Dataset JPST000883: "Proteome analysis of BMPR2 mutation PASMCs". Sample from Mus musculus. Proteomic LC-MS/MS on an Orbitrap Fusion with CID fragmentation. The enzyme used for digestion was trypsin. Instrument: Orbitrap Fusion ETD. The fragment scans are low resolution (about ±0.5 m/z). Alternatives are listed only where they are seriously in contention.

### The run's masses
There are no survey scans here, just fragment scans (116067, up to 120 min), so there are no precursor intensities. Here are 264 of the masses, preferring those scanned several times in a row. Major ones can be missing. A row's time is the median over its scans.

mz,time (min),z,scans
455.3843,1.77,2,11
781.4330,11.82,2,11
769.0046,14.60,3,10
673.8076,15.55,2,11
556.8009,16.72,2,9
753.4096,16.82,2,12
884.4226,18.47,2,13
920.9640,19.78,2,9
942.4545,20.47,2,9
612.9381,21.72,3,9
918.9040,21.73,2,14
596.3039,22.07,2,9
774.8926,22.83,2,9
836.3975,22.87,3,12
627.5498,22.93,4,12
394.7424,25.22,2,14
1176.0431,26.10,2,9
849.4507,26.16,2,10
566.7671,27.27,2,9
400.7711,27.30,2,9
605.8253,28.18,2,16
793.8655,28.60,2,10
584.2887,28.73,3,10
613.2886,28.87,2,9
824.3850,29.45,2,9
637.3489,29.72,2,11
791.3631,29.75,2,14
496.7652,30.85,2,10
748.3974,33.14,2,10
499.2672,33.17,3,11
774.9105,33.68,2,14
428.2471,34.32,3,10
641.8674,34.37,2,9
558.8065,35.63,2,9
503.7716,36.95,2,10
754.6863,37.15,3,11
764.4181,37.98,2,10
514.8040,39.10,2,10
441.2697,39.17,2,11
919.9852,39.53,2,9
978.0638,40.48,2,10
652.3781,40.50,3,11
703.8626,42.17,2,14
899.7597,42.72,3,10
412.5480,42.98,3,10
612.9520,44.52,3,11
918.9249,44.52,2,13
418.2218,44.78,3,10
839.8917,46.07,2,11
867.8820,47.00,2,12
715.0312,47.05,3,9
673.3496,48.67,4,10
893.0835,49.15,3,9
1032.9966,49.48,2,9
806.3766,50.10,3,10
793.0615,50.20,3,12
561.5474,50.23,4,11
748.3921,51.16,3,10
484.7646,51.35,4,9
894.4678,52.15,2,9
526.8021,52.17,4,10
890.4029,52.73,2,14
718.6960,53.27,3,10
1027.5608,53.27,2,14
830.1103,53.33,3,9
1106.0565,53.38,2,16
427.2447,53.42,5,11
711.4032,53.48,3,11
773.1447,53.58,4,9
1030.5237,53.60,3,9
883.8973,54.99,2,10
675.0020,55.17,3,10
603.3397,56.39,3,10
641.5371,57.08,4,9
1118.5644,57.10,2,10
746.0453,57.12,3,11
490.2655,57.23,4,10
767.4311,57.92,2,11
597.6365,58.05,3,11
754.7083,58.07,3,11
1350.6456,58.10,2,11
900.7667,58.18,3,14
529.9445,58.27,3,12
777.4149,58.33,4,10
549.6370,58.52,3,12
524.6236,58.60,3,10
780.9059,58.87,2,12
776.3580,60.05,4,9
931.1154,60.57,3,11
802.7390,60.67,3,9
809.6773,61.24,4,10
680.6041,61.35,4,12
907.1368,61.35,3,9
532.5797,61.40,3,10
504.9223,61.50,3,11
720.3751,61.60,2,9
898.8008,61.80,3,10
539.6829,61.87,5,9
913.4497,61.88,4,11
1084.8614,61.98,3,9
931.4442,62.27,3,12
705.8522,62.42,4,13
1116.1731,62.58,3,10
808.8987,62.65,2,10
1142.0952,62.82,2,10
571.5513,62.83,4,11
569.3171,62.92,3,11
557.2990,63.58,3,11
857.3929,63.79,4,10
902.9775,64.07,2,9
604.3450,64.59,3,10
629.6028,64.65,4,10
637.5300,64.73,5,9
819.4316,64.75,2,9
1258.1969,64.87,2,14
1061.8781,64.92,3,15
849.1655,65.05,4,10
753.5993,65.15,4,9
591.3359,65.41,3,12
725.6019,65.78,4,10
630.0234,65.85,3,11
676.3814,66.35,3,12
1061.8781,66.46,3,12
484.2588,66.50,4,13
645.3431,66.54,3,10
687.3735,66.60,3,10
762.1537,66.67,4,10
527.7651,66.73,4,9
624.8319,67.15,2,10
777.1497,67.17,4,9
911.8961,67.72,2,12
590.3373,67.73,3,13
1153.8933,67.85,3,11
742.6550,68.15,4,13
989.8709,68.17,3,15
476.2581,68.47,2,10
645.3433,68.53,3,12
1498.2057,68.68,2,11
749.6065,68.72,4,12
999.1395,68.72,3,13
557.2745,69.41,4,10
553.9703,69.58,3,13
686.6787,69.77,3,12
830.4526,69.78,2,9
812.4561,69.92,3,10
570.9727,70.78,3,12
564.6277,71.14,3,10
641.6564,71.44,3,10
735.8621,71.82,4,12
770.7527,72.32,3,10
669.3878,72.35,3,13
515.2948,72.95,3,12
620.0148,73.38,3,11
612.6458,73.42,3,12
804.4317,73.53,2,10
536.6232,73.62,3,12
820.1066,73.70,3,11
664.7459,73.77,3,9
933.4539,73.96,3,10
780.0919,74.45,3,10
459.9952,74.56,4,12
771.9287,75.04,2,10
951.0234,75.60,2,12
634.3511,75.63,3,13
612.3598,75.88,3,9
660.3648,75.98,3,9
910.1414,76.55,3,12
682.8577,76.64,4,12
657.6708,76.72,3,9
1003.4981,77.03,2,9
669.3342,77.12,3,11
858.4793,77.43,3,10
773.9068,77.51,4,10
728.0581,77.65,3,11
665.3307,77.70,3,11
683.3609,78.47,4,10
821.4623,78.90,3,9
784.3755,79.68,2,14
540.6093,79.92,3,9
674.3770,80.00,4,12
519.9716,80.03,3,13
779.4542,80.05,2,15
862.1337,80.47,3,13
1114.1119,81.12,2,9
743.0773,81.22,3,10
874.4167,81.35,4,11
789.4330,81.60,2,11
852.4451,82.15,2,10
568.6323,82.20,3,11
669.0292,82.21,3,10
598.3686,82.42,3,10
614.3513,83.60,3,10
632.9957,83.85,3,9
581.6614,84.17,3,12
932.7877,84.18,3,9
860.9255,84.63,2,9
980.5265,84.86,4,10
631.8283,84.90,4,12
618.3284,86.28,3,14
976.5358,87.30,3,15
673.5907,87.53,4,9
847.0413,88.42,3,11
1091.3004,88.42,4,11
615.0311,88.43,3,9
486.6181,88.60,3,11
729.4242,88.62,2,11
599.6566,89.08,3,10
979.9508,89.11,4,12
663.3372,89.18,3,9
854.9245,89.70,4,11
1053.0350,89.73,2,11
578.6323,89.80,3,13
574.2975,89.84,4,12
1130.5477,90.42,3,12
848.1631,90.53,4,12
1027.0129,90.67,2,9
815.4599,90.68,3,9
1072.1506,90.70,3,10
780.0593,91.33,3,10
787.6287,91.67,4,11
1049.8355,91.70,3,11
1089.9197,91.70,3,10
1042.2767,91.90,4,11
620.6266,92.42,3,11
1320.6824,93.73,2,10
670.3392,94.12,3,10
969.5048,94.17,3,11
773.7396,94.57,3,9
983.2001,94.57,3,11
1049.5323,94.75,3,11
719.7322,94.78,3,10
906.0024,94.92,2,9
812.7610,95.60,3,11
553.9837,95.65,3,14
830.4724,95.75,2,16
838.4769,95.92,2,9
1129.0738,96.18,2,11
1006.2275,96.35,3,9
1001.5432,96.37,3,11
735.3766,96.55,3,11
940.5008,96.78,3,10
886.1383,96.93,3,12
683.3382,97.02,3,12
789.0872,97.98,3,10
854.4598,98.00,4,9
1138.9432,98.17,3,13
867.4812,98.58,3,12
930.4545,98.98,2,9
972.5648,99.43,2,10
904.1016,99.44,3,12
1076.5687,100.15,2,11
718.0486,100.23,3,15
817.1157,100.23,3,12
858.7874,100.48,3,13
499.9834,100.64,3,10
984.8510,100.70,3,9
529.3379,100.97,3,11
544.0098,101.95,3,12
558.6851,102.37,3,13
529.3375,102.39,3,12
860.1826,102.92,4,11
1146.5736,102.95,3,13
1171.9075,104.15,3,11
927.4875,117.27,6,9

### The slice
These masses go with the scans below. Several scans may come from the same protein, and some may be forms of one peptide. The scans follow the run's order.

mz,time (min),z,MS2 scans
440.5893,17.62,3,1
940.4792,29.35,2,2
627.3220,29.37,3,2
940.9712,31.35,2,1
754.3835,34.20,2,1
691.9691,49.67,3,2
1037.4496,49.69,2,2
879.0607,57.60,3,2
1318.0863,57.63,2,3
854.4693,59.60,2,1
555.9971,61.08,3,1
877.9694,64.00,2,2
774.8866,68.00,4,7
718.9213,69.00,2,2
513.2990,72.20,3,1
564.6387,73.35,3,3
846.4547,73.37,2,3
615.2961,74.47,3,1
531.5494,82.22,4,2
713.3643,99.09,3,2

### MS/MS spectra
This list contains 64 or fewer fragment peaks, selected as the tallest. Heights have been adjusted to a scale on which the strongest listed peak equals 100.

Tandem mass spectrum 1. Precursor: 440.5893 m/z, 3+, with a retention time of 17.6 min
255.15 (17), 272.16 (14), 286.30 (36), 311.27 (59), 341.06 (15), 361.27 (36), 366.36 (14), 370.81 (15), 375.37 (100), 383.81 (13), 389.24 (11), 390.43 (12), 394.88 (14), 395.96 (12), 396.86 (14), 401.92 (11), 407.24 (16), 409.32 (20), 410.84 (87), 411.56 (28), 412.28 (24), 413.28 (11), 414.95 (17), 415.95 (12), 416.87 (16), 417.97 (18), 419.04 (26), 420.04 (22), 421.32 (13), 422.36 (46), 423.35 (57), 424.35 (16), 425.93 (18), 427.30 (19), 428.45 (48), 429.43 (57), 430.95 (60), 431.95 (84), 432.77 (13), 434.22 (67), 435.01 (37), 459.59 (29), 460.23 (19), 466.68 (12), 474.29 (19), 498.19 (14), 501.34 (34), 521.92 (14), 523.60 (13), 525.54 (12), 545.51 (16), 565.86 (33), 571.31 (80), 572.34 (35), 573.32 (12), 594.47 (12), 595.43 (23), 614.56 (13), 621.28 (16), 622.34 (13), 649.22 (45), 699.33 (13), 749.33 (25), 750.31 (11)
Peptide: LRHVDQPLSVR, probability 0.99
From: Platelet-derived growth factor receptor beta (Pdgfrb, P05622)
Matched peaks: y3 +SVR (361.27); y4 +L (474.29); y5 +P (571.31); y5 2+ (286.30); y6 +Q (699.33); b3 +LRH (407.24); b5 +VD (621.28); b5 2+ (311.27); b6 +Q (749.33); b6 2+ (375.37); b3-H2O (389.24); y5 M+1 (572.34); b6 M+1 (750.31)

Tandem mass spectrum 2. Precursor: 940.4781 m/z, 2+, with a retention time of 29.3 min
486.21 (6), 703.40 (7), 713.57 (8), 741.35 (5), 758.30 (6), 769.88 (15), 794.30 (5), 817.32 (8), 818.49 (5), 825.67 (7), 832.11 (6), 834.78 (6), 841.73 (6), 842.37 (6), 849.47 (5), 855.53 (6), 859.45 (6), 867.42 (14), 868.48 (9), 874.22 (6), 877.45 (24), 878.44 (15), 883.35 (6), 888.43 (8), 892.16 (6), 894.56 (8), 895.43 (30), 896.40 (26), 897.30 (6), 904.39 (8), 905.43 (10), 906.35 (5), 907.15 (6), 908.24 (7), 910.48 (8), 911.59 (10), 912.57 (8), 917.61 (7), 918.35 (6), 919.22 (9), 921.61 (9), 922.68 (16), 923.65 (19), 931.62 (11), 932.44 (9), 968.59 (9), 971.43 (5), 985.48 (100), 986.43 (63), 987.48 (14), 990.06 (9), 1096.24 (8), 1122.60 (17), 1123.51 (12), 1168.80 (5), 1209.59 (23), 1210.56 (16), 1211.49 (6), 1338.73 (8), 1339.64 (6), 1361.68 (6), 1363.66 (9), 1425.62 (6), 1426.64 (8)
Peptide: VLELSESHPANGEQTIR, probability 0.99
From: Platelet-derived growth factor receptor beta (Pdgfrb, P05622)
Matched peaks: y6 (703.40); y7 +N (817.32); y8 +A (888.43); y9 +P (985.48); y10 +H (1122.60); y11 +S (1209.59); y12 +E (1338.73); y13 +S (1425.62); y14 2+ +L (769.88); b7 (758.30); b8 +H (895.43); b13 (1363.66); b7-NH3 (741.35); b8-H2O (877.45); a8 (867.42); prec-H2O 2+ (931.62); y7 M+1 (818.49); b8-H2O M+1 (878.44); y9 M+1 (986.43); y10 M+1 (1123.51); y11 M+1 (1210.56); y12 M+1 (1339.64)

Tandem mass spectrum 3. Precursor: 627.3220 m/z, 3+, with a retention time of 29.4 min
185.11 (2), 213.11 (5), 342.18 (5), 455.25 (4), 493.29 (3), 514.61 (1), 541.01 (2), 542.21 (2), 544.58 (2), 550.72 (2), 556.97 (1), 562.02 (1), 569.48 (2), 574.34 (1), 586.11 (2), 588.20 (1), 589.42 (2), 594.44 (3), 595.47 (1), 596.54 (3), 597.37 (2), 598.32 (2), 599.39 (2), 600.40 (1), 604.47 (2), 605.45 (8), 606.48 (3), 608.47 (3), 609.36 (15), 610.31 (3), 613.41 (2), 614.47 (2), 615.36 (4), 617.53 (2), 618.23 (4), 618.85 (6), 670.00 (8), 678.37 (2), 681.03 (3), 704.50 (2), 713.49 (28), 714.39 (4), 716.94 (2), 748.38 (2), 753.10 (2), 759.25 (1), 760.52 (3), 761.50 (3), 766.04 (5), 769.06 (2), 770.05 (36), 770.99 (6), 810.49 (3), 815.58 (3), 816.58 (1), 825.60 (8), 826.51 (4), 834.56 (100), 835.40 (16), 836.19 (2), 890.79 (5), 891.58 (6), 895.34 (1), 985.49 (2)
Peptide: VLELSESHPANGEQTIR, probability 0.99
From: Platelet-derived growth factor receptor beta (Pdgfrb, P05622)
Matched peaks: y9 (985.49); y9 2+ (493.29); y11 2+ +SH (605.45); y12 2+ +E (670.00); y13 2+ +S (713.49); y14 2+ +L (770.05); y15 2+ +E (834.56); b2 +VL (213.11); b3 +E (342.18); b4 +L (455.25); b11 2+ (589.42); y15-H2O 2+ (825.60)

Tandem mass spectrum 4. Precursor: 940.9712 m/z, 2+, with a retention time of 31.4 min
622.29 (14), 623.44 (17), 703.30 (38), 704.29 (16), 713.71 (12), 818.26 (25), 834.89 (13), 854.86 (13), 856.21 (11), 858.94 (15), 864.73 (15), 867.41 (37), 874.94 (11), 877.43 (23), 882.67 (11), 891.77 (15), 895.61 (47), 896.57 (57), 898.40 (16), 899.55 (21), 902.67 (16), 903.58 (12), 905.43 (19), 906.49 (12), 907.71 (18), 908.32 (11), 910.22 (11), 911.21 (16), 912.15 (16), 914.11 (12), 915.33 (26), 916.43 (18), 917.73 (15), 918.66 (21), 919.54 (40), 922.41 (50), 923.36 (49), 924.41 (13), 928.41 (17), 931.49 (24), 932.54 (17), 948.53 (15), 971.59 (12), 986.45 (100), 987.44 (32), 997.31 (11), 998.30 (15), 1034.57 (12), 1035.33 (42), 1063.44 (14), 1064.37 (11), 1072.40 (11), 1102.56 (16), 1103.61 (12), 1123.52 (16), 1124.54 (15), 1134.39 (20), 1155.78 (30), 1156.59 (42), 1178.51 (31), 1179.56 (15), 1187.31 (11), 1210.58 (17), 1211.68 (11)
Peptide: VLELSESHPAN[Deamidated]GEQTIR, probability 0.95
From: Platelet-derived growth factor receptor beta (Pdgfrb, P05622)
Matched peaks: y6 (703.30); y7 +N[Deamidated] (818.26); y9 +PA (986.45); y10 +H (1123.52); y11 +S (1210.58); y15 2+ (834.89); b10 (1063.44); b11 +N[Deamidated] (1178.51); b8-H2O (877.43); y6 M+1 (704.29); y9 M+1 (987.44); b10 M+1 (1064.37); y10 M+1 (1124.54); b11 M+1 (1179.56); y11 M+1 (1211.68)

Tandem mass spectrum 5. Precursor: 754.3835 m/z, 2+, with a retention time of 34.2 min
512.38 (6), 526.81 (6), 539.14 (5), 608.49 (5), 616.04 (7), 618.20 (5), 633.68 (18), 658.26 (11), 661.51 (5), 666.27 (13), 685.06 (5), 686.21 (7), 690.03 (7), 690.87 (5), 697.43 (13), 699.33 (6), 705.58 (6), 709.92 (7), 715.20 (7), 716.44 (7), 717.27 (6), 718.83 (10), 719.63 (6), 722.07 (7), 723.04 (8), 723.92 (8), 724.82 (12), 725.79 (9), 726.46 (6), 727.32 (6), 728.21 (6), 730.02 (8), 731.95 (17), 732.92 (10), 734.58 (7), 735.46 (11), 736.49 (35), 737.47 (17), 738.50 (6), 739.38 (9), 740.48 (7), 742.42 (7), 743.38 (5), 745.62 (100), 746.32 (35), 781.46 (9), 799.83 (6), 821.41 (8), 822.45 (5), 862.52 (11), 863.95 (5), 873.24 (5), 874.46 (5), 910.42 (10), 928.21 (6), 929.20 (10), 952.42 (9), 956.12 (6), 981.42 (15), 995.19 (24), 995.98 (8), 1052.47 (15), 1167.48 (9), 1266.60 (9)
Peptide: QIQDAMGFKVNEK, probability 0.90
From: Plasminogen activator inhibitor 1 (Serpine1, P22777)
Matched peaks: y7 (821.41); y8 +M (952.42); y11 +QDA (1266.60); b5-NH3 (539.14); b7-H2O (726.46); prec-H2O 2+ (745.62); prec-NH3 2+ (746.32); y7 M+1 (822.45)

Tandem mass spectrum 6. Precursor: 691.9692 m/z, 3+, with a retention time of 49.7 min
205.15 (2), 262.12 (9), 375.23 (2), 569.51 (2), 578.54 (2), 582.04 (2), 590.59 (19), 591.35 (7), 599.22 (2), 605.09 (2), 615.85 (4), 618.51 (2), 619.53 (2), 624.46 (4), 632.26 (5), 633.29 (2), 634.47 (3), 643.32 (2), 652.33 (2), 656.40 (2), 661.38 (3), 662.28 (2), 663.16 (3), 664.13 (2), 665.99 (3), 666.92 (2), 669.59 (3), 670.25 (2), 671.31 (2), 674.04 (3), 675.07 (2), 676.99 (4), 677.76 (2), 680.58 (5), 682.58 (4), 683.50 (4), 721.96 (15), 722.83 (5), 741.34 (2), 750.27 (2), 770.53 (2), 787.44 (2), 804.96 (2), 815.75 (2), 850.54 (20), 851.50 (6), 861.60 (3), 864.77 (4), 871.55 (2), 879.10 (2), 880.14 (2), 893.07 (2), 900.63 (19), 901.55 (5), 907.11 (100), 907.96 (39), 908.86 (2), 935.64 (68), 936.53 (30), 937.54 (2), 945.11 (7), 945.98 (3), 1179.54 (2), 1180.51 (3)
Peptide: GQFESHLRDC[Carbamidomethyl]PDPC[Carbamidomethyl]IGW, probability 0.99
From: Acid ceramidase (Asah1, Q9WV54)
Matched peaks: y1 +W (205.15); y2 +G (262.12); y3 +I (375.23); y5 +PC[Carbamidomethyl] (632.26); y15 2+ (945.11); b10 2+ (615.85); b12 2+ +PD (721.96); b14 2+ +PC[Carbamidomethyl] (850.54); b15 2+ +I (907.11); b16 2+ +G (935.64); y5 M+1 (633.29)

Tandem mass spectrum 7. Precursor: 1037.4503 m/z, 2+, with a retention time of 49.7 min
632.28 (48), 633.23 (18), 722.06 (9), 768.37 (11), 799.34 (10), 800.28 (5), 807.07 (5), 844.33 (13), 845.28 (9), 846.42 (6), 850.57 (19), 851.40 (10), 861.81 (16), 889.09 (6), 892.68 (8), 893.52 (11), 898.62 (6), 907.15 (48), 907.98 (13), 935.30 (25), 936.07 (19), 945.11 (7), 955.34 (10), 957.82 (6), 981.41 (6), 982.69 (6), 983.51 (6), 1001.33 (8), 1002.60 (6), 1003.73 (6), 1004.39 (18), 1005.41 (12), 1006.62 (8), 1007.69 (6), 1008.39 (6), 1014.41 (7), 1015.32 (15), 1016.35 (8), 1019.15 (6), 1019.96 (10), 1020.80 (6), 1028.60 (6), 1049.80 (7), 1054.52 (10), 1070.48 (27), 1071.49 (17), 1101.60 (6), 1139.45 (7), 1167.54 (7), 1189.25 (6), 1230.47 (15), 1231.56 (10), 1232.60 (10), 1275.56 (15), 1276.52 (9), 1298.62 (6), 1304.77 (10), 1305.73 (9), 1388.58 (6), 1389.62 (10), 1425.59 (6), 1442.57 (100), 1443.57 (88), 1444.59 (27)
Same neutral mass as scan 6, at another charge and at about the same time. The peaks in common include that scan's b14 2+, b15 2+, y5 and y15 2+.
Peptide: GQFESHLRDC[Carbamidomethyl]PDPC[Carbamidomethyl]IGW, probability 0.99
From: Acid ceramidase (Asah1, Q9WV54)
Matched peaks: y5 (632.28); y7 +PD (844.33); y8 +C[Carbamidomethyl] (1004.39); y10 +RD (1275.56); y11 +L (1388.58); y13 2+ +SH (807.07); y15 2+ +FE (945.11); b7 (799.34); b8 +R (955.34); b9 +D (1070.48); b10 +C[Carbamidomethyl] (1230.47); b12 +PD (1442.57); b14 2+ +PC[Carbamidomethyl] (850.57); b15 2+ +I (907.15); b12-NH3 (1425.59); prec-H2O 2+ (1028.60); y5 M+1 (633.23); b7 M+1 (800.28); y8 M+1 (1005.41); b9 M+1 (1071.49); b10 M+1 (1231.56); y10 M+1 (1276.52); b12 M+1 (1443.57)

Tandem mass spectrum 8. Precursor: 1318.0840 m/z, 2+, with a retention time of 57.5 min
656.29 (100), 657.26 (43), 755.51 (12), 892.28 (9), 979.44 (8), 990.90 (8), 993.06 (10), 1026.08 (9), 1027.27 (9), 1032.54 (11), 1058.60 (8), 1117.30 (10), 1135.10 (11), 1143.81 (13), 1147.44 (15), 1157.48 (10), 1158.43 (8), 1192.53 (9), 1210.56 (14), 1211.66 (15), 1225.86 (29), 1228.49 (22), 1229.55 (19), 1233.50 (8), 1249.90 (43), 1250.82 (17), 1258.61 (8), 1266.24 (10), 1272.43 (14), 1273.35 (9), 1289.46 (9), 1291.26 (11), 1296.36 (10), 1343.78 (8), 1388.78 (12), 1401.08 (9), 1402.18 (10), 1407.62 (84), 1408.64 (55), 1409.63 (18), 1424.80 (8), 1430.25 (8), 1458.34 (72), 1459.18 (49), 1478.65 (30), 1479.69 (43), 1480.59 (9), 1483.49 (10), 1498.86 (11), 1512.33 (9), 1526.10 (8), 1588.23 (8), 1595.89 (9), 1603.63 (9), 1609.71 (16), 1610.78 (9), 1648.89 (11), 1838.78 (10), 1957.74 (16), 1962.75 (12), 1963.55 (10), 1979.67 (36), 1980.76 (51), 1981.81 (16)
Peptide: YADIESPSYMAPYDNYVPSAPER, probability 0.90
From: Platelet-derived growth factor receptor beta (Pdgfrb, P05622)
Matched peaks: y6 (656.29); y7 +V (755.51); y9 +NY (1032.54); y10 +D (1147.44); y12 +PY (1407.62); y13 +A (1478.65); y14 +M (1609.71); y17 2+ +PSY (979.44); b10 (1157.48); b11 +A (1228.49); b14 +PYD (1603.63); b17 +NYV (1979.67); b11-H2O (1210.56); b17-NH3 (1962.75); y6 M+1 (657.26); b10 M+1 (1158.43); b11 M+1 (1229.55); y12 M+1 (1408.64); y14 M+1 (1610.78); b17 M+1 (1980.76)

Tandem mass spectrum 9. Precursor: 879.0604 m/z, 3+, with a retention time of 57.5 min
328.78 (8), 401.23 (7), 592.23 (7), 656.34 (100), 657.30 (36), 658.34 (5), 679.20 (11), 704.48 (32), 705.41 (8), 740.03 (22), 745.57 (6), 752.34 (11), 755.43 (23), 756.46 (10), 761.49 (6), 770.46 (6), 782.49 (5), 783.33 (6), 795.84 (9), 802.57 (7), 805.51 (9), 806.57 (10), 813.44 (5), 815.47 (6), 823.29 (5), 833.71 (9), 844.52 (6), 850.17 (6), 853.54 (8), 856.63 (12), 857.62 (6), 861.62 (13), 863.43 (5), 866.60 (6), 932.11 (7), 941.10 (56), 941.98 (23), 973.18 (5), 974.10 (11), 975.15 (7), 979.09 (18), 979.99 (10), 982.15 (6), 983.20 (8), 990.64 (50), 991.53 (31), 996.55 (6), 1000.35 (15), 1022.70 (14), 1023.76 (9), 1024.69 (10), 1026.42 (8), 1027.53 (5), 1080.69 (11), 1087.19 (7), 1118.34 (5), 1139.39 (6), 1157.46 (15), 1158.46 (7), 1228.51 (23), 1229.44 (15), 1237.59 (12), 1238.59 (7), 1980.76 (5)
Same neutral mass as scan 8, at another charge and at about the same time. The peaks in common include scan 8's b10, b11, y6, y7 and y17 2+.
Peptide: YADIESPSYMAPYDNYVPSAPER, probability 0.90
From: Platelet-derived growth factor receptor beta (Pdgfrb, P05622)
Matched peaks: y3 +PER (401.23); y6 +PSA (656.34); y6 2+ (328.78); y7 +V (755.43); y12 2+ (704.48); y13 2+ +A (740.03); y14 2+ +M (805.51); y17 2+ +PSY (979.09); y18 2+ +S (1022.70); y19 2+ +E (1087.19); b5 (592.23); b6 +S (679.20); b8 +PS (863.43); b9 +Y (1026.42); b10 +M (1157.46); b11 +A (1228.51); b14 2+ +PYD (802.57); b16 2+ +NY (941.10); b17 2+ +V (990.64); b10-H2O (1139.39); b16-H2O 2+ (932.11); y6 M+1 (657.30); y7 M+1 (756.46); b9 M+1 (1027.53); b10 M+1 (1158.46); b11 M+1 (1229.44)

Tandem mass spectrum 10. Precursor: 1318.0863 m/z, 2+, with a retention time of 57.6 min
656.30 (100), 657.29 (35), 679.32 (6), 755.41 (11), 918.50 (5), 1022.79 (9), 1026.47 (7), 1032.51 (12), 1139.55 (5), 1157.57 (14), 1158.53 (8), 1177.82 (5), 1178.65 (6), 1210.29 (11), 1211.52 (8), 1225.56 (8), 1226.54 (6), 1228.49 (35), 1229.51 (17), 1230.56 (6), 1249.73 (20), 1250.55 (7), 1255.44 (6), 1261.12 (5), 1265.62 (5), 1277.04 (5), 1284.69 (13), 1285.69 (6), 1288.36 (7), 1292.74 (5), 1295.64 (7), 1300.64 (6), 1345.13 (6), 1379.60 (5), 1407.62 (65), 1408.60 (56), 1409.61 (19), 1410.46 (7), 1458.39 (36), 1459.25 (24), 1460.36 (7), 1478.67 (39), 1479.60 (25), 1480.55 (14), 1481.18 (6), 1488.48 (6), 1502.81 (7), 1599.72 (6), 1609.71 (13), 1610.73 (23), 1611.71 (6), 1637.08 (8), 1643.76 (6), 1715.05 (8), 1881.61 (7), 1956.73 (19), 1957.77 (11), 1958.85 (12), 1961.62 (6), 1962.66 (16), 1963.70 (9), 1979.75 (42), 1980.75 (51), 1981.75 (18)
Same neutral mass as scan 9, at another charge and at about the same time. Shared peaks include scan 9's b6, b9, b10, b11, y6, y7 and y18 2+.
Peptide: YADIESPSYMAPYDNYVPSAPER, probability 0.90
From: Platelet-derived growth factor receptor beta (Pdgfrb, P05622)
Matched peaks: y6 (656.30); y7 +V (755.41); y8 +Y (918.50); y9 +N (1032.51); y12 +PYD (1407.62); y13 +A (1478.67); y14 +M (1609.71); y17 +PSY (1956.73); y18 2+ +S (1022.79); b6 (679.32); b9 +PSY (1026.47); b10 +M (1157.57); b11 +A (1228.49); b13 +PY (1488.48); b17 (1979.75); b10-H2O (1139.55); y6 M+1 (657.29); b10 M+1 (1158.53); b11 M+1 (1229.51); y12 M+1 (1408.60); y13 M+1 (1479.60); y17 M+1 (1957.77); b17 M+1 (1980.75)

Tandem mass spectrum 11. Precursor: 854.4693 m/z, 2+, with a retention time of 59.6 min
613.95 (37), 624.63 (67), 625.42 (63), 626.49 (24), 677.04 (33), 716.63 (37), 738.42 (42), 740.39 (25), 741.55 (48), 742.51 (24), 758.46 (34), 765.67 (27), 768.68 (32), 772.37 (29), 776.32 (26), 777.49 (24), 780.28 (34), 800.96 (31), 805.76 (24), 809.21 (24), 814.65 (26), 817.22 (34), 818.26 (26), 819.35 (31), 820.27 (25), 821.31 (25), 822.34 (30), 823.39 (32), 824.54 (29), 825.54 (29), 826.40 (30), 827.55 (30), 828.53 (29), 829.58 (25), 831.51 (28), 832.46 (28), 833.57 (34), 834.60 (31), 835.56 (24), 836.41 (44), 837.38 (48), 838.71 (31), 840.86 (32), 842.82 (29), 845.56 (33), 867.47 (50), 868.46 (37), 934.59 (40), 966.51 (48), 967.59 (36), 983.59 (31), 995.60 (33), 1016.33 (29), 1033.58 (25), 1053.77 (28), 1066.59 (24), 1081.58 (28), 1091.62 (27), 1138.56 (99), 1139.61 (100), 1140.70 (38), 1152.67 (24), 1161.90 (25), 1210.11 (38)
Peptide: LLETLGDVEIAELHR, probability 0.99
From: Platelet-derived growth factor receptor beta (Pdgfrb, P05622)
Matched peaks: y6 (738.42); y7 +E (867.47); y8 +V (966.51); y9 +D (1081.58); y10 +G (1138.56); y12 2+ +TL (677.04); y13 2+ +E (741.55); prec-H2O 2+ (845.56); y8 M+1 (967.59)

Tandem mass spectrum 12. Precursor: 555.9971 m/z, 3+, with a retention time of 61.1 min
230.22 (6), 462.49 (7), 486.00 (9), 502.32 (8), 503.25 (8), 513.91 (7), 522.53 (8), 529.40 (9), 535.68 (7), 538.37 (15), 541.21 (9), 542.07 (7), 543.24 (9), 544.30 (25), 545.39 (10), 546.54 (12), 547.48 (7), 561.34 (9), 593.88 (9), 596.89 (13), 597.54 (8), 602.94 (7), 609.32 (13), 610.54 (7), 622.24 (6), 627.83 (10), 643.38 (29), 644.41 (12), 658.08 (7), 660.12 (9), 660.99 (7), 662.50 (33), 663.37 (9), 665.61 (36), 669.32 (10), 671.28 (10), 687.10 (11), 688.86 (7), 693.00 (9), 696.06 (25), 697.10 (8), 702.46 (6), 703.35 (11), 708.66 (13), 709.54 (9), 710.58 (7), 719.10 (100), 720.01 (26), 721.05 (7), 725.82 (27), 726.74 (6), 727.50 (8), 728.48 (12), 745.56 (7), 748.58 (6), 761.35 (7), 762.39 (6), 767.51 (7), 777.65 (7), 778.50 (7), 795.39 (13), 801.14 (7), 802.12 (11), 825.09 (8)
Peptide: TKIMAPVYFILGGKK, probability 0.99
From: Acid ceramidase (Asah1, Q9WV54)
Matched peaks: y5 (502.32); y10 2+ (561.34); y11 2+ +A (596.89); y12 2+ +M (662.50); y13 2+ +I (719.10); b2 +TK (230.22)

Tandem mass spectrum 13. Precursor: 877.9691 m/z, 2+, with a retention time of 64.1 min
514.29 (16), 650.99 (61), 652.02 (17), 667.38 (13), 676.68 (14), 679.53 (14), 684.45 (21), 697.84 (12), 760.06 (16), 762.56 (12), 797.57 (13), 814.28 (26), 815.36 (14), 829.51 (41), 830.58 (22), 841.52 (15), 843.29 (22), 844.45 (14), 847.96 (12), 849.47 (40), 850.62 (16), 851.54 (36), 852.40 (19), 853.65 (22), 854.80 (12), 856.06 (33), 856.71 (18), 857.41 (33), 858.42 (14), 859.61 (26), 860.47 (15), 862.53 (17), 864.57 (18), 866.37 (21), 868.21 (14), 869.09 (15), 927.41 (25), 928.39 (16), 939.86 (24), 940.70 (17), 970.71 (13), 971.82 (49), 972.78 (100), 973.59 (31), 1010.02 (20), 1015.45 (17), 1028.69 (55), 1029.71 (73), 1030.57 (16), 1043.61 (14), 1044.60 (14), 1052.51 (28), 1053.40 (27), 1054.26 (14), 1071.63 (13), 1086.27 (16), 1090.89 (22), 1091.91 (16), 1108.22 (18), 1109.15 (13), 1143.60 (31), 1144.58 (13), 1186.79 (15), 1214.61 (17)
Peptide: AALGDLAGDSSLGLEPLR, probability 0.90
From: E3 ubiquitin-protein ligase RNF130 (Rnf130, Q8VEM1)
Matched peaks: y4 (514.29); y6 +GL (684.45); y7 +L (797.57); y9 +SS (971.82); y11 +GD (1143.60); y12 +A (1214.61); b12 (1071.63); y6-NH3 (667.38); prec-H2O 2+ (869.09); y11 M+1 (1144.58)

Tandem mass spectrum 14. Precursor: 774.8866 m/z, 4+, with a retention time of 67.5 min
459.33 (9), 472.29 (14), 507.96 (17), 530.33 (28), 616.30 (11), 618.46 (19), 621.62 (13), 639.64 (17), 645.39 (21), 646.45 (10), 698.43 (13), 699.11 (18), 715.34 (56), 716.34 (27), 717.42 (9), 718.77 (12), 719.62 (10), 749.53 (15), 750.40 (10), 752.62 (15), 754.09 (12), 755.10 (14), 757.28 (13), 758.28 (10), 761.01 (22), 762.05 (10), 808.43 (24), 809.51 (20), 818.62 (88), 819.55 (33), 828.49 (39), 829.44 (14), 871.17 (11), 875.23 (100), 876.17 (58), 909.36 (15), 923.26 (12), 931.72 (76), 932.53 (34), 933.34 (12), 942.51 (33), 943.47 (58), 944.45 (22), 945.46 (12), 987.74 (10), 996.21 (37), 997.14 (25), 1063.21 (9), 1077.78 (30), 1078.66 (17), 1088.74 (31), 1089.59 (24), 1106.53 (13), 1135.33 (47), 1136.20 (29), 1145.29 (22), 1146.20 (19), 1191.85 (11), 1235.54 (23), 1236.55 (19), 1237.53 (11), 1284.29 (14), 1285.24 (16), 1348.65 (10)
Peptide: VAAVDADDGENARLTYSIVRGNEMNLFR, probability 0.98
From: MKIAA1400 protein (Pcdh10, Q80TE2)
Matched peaks: y7 (923.26); y10 +VRG (1235.54); y10 2+ (618.46); y11 +I (1348.65); y18 2+ (1077.78); b8 (757.28); b10 +GE (943.47); b17 2+ (875.23); b18 2+ +I (931.72); b10 M+1 (944.45); y10 M+1 (1236.55)

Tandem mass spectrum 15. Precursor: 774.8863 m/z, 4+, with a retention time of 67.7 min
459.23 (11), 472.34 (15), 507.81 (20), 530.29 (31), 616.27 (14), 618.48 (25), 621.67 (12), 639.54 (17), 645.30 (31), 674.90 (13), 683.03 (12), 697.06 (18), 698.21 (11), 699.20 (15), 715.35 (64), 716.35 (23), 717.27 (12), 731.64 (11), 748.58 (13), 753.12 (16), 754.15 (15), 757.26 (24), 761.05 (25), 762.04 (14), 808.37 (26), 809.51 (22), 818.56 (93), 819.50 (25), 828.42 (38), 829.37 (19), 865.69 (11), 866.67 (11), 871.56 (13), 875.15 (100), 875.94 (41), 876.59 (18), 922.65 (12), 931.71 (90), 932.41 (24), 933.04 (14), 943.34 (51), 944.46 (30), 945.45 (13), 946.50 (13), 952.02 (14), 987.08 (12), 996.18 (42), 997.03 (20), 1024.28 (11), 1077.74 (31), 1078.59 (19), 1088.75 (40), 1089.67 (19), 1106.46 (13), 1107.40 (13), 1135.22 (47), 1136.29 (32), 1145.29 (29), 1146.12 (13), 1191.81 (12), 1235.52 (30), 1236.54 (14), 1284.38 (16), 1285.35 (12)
Same precursor as scan 14 and at about the same time. Shared peaks include scan 14's b8, b10, b17 2+, b18 2+, y10, y10 2+ and y18 2+.
Peptide: VAAVDADDGENARLTYSIVRGNEMNLFR, probability 0.90
From: MKIAA1400 protein (Pcdh10, Q80TE2)
Matched peaks: y10 (1235.52); y10 2+ (618.48); y18 2+ (1077.74); b8 (757.26); b10 +GE (943.34); b13 +NAR (1284.38); b14 2+ +L (699.20); b17 2+ +TYS (875.15); b18 2+ +I (931.71); b10 M+1 (944.46); y10 M+1 (1236.54); b13 M+1 (1285.35)

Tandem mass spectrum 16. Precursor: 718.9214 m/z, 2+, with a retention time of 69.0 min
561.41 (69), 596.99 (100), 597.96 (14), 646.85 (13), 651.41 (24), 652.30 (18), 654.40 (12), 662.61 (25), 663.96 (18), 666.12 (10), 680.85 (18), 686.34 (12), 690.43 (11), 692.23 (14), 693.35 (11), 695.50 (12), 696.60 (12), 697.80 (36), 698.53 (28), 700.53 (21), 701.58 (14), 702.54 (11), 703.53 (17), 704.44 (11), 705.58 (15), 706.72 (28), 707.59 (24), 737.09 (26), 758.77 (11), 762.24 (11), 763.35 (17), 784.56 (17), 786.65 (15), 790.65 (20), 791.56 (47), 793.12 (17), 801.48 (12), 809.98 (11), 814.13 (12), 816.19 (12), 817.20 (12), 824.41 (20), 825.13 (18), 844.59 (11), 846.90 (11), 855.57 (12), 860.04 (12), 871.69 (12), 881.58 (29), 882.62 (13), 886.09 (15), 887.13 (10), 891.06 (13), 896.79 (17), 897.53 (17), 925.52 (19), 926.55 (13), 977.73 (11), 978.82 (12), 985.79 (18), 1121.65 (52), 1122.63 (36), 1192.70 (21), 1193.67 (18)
Peptide: IMAPVYFILGGKK, probability 0.90
From: Acid ceramidase (Asah1, Q9WV54)
Matched peaks: y8 (925.52); y10 +PV (1121.65); y10 2+ (561.41); y11 +A (1192.70); y11 2+ (596.99); y8 M+1 (926.55); y10 M+1 (1122.63); y11 M+1 (1193.67)

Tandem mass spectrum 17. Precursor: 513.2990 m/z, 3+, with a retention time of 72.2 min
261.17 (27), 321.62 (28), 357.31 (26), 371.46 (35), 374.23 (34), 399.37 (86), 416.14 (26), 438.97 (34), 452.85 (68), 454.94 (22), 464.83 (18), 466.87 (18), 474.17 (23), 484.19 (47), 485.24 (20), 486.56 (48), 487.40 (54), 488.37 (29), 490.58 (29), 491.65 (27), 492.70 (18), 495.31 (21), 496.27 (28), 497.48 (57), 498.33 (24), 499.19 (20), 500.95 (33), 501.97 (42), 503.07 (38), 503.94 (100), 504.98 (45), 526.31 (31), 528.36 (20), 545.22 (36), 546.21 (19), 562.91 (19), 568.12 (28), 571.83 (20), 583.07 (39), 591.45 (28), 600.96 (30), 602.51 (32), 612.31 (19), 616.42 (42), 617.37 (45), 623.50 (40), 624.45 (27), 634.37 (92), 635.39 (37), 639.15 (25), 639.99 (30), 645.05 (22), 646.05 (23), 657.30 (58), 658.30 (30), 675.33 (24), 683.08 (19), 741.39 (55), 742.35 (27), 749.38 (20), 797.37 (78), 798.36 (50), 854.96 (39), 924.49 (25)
Peptide: TKIMAPVYFILGGK, probability 0.99
From: Acid ceramidase (Asah1, Q9WV54)
Matched peaks: y3 +GGK (261.17); y4 +L (374.23); y5 +I (487.40); y6 +F (634.37); y7 +Y (797.37); y7 2+ (399.37); y9 2+ +PV (497.48); b4 (474.17); b5 +A (545.22); b6 2+ +P (321.62); b7 +V (741.39); b7 2+ (371.46); b8 2+ +Y (452.85); b9 2+ +F (526.31); b10 2+ +I (583.07); y6 M+1 (635.39); b7 M+1 (742.35); y7 M+1 (798.36)

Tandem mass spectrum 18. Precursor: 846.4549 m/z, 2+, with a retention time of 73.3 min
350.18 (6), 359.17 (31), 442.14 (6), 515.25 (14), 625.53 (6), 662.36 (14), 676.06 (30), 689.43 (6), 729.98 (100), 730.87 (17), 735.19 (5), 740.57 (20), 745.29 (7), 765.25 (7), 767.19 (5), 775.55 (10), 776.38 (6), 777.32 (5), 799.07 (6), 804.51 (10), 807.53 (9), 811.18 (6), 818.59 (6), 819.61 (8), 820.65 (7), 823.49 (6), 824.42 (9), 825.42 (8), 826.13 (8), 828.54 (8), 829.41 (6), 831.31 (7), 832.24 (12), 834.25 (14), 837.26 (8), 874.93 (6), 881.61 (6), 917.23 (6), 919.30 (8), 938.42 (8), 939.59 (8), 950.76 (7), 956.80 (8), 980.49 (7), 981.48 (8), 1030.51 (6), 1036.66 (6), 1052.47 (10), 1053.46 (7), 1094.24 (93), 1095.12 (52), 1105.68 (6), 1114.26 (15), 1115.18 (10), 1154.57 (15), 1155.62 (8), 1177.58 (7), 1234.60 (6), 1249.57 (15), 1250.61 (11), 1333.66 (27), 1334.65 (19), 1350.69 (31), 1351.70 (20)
Peptide: LVEPVTDYLFGVPSR, probability 0.99
From: Platelet-derived growth factor receptor beta (Pdgfrb, P05622)
Matched peaks: y3 +PSR (359.17); y5 +GV (515.25); y6 +F (662.36); y7 +L (775.55); y8 +Y (938.42); y10 +TD (1154.57); y12 +PV (1350.69); y12 2+ (676.06); y13 2+ +E (740.57); b9 (1030.51); b10 +F (1177.58); b11 +G (1234.60); b12 +V (1333.66); y7 M+1 (776.38); y10 M+1 (1155.62); b12 M+1 (1334.65); y12 M+1 (1351.70)

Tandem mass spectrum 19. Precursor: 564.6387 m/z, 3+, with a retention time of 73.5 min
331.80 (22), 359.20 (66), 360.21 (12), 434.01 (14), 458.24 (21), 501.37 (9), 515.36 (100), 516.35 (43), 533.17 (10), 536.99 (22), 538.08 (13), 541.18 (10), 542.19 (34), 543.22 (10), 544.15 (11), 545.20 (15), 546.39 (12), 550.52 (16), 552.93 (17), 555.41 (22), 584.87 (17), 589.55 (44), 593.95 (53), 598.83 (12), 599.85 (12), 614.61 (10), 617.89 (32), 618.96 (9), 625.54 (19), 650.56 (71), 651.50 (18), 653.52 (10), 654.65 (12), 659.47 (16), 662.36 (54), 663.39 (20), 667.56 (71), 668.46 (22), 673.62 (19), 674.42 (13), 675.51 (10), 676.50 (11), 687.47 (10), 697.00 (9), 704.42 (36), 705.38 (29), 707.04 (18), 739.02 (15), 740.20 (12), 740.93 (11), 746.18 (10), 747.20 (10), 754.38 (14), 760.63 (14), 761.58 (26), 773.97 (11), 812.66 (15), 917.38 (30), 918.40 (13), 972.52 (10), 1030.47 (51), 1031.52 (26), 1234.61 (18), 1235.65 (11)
Same neutral mass as scan 18, at another charge and at about the same time. Shared peaks include scan 18's b9, b11, y3, y5 and y6.
Peptide: LVEPVTDYLFGVPSR, probability 0.99
From: Platelet-derived growth factor receptor beta (Pdgfrb, P05622)
Matched peaks: y3 +PSR (359.20); y4 +V (458.24); y5 +G (515.36); y6 +F (662.36); y6 2+ (331.80); b7 (754.38); b8 +Y (917.38); b9 +L (1030.47); b10 2+ +F (589.55); b11 +G (1234.61); b11 2+ (617.89); b12 2+ +V (667.56); b13-H2O 2+ (707.04); y3 M+1 (360.21); y5 M+1 (516.35); y6 M+1 (663.39); b8 M+1 (918.40); b9 M+1 (1031.52); b11 M+1 (1235.65)

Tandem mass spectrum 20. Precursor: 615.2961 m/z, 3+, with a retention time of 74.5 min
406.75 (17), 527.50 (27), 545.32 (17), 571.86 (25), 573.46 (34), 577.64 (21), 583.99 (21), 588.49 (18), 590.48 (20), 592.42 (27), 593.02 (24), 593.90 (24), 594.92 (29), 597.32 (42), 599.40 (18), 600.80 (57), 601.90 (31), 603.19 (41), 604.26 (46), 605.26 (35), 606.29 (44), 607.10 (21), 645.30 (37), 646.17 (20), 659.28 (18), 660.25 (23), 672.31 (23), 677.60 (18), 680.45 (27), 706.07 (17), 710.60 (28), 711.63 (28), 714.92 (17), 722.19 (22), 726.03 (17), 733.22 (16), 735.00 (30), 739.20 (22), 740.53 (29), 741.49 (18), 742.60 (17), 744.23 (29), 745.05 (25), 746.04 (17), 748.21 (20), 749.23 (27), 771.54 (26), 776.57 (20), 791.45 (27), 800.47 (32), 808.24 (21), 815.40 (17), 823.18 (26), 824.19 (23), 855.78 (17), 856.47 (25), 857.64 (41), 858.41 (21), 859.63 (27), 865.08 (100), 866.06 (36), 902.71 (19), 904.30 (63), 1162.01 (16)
Peptide: HNPTETILFMGQVMEP, probability 0.90
From: Plasminogen activator inhibitor 1 (Serpine1, P22777)
Matched peaks: y5 (603.19); y6 +G (660.25); y7 +M (791.45); b6 (680.45); b9 2+ +ILF (527.50); b10 2+ +M (593.02); b13 2+ +GQV (735.00); b14 2+ +M (800.47); b15 2+ +E (865.08)

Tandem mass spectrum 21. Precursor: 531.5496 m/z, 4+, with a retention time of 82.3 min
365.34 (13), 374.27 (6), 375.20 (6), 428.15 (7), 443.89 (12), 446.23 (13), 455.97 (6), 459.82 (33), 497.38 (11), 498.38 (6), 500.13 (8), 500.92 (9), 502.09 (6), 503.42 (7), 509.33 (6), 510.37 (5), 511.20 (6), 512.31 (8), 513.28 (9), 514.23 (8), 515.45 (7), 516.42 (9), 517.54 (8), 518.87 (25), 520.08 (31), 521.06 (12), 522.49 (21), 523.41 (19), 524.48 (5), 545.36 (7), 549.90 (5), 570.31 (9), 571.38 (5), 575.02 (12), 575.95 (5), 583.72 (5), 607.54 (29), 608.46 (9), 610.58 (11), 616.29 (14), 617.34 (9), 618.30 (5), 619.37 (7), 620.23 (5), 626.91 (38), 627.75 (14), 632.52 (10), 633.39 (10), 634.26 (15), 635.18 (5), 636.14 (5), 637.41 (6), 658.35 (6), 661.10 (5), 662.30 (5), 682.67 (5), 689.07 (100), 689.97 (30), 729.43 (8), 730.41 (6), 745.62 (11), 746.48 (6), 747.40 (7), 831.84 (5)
Peptide: NLSFATIYDVLSTKPVLNK, probability 0.99
From: Acid ceramidase (Asah1, Q9WV54)
Matched peaks: y3 +LNK (374.27); y5 +PV (570.31); y8 2+ +STK (443.89); y10 2+ +VL (549.90); y11 2+ +D (607.54); y12 2+ +Y (689.07); y12 3+ (459.82); y13 2+ +I (745.62); b6 (634.26); b7 +I (747.40); b9 2+ +YD (513.28); b6-H2O (616.29); b7-H2O (729.43); b6 M+1 (635.18)

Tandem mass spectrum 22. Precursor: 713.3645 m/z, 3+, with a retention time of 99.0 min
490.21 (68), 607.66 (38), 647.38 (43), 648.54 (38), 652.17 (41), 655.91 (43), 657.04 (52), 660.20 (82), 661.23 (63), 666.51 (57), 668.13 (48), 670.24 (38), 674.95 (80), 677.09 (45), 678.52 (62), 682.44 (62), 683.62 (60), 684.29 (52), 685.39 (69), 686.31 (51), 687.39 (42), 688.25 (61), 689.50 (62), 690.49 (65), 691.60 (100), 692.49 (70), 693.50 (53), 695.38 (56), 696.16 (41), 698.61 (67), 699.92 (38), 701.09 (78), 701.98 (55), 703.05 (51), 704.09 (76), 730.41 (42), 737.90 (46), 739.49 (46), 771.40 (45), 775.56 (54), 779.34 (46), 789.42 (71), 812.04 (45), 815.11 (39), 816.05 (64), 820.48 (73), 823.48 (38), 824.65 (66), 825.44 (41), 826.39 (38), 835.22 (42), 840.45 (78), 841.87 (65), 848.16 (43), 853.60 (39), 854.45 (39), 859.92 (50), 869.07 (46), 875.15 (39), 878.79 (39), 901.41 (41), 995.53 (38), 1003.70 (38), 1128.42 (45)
Peptide: FPEC[Carbamidomethyl]GFYGLYDKILLFR, probability 0.45; alternatively SVHITFSSFENVEGLPAFR picked at isotope +1, probability 0.05
More than one peptide fits the precursor and some of the fragments.
From: Serine/threonine-protein kinase D1 (Prkd1, Q62101), if the peptide is right
Matched peaks (top candidate): y6 (789.42); y11 2+ (701.09); b7 (901.41); b12 2+ (739.49)

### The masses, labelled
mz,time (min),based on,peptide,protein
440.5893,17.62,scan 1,LRHVDQPLSVR,Pdgfrb
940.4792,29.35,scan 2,VLELSESHPANGEQTIR,Pdgfrb
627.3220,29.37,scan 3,VLELSESHPANGEQTIR,Pdgfrb
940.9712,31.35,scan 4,VLELSESHPAN[Deamidated]GEQTIR,Pdgfrb
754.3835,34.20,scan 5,QIQDAMGFKVNEK,Serpine1
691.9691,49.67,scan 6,GQFESHLRDC[Carbamidomethyl]PDPC[Carbamidomethyl]IGW,Asah1
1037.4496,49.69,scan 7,GQFESHLRDC[Carbamidomethyl]PDPC[Carbamidomethyl]IGW,Asah1
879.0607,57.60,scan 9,YADIESPSYMAPYDNYVPSAPER,Pdgfrb
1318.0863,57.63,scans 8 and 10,YADIESPSYMAPYDNYVPSAPER,Pdgfrb
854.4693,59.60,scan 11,LLETLGDVEIAELHR,Pdgfrb
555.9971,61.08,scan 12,TKIMAPVYFILGGKK,Asah1
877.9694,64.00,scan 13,AALGDLAGDSSLGLEPLR,Rnf130
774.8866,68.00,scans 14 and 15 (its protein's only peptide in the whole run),VAAVDADDGENARLTYSIVRGNEMNLFR,Pcdh10 (rests on one peptide)
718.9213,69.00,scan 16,IMAPVYFILGGKK,Asah1
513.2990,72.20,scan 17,TKIMAPVYFILGGK,Asah1
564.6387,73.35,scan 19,LVEPVTDYLFGVPSR,Pdgfrb
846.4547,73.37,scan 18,LVEPVTDYLFGVPSR,Pdgfrb
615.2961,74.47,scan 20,HNPTETILFMGQVMEP,Serpine1
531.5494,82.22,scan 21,NLSFATIYDVLSTKPVLNK,Asah1
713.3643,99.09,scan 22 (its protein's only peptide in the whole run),FPEC[Carbamidomethyl]GFYGLYDKILLFR (only a guess),"Prkd1, if the peptide is right (rests on one peptide)"

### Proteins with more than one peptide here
- Scans 1, 2, 3, 4, 8, 9, 10, 11, 18 and 19: 5 peptides of Platelet-derived growth factor receptor beta (Pdgfrb, P05622). These scans cover residues 256-270, 317-331, 418-434, 496-506 and 762-784 of its 1098 residues.
- Scans 5 and 20: 2 peptides of Plasminogen activator inhibitor 1 (Serpine1, P22777). These scans cover residues 80-92 and 387-402 of its 402 residues.
- Scans 6, 7, 12, 16, 17 and 21: 5 peptides of Acid ceramidase (Asah1, Q9WV54). These scans cover residues 272-286, 347-365 and 378-394 of its 394 residues.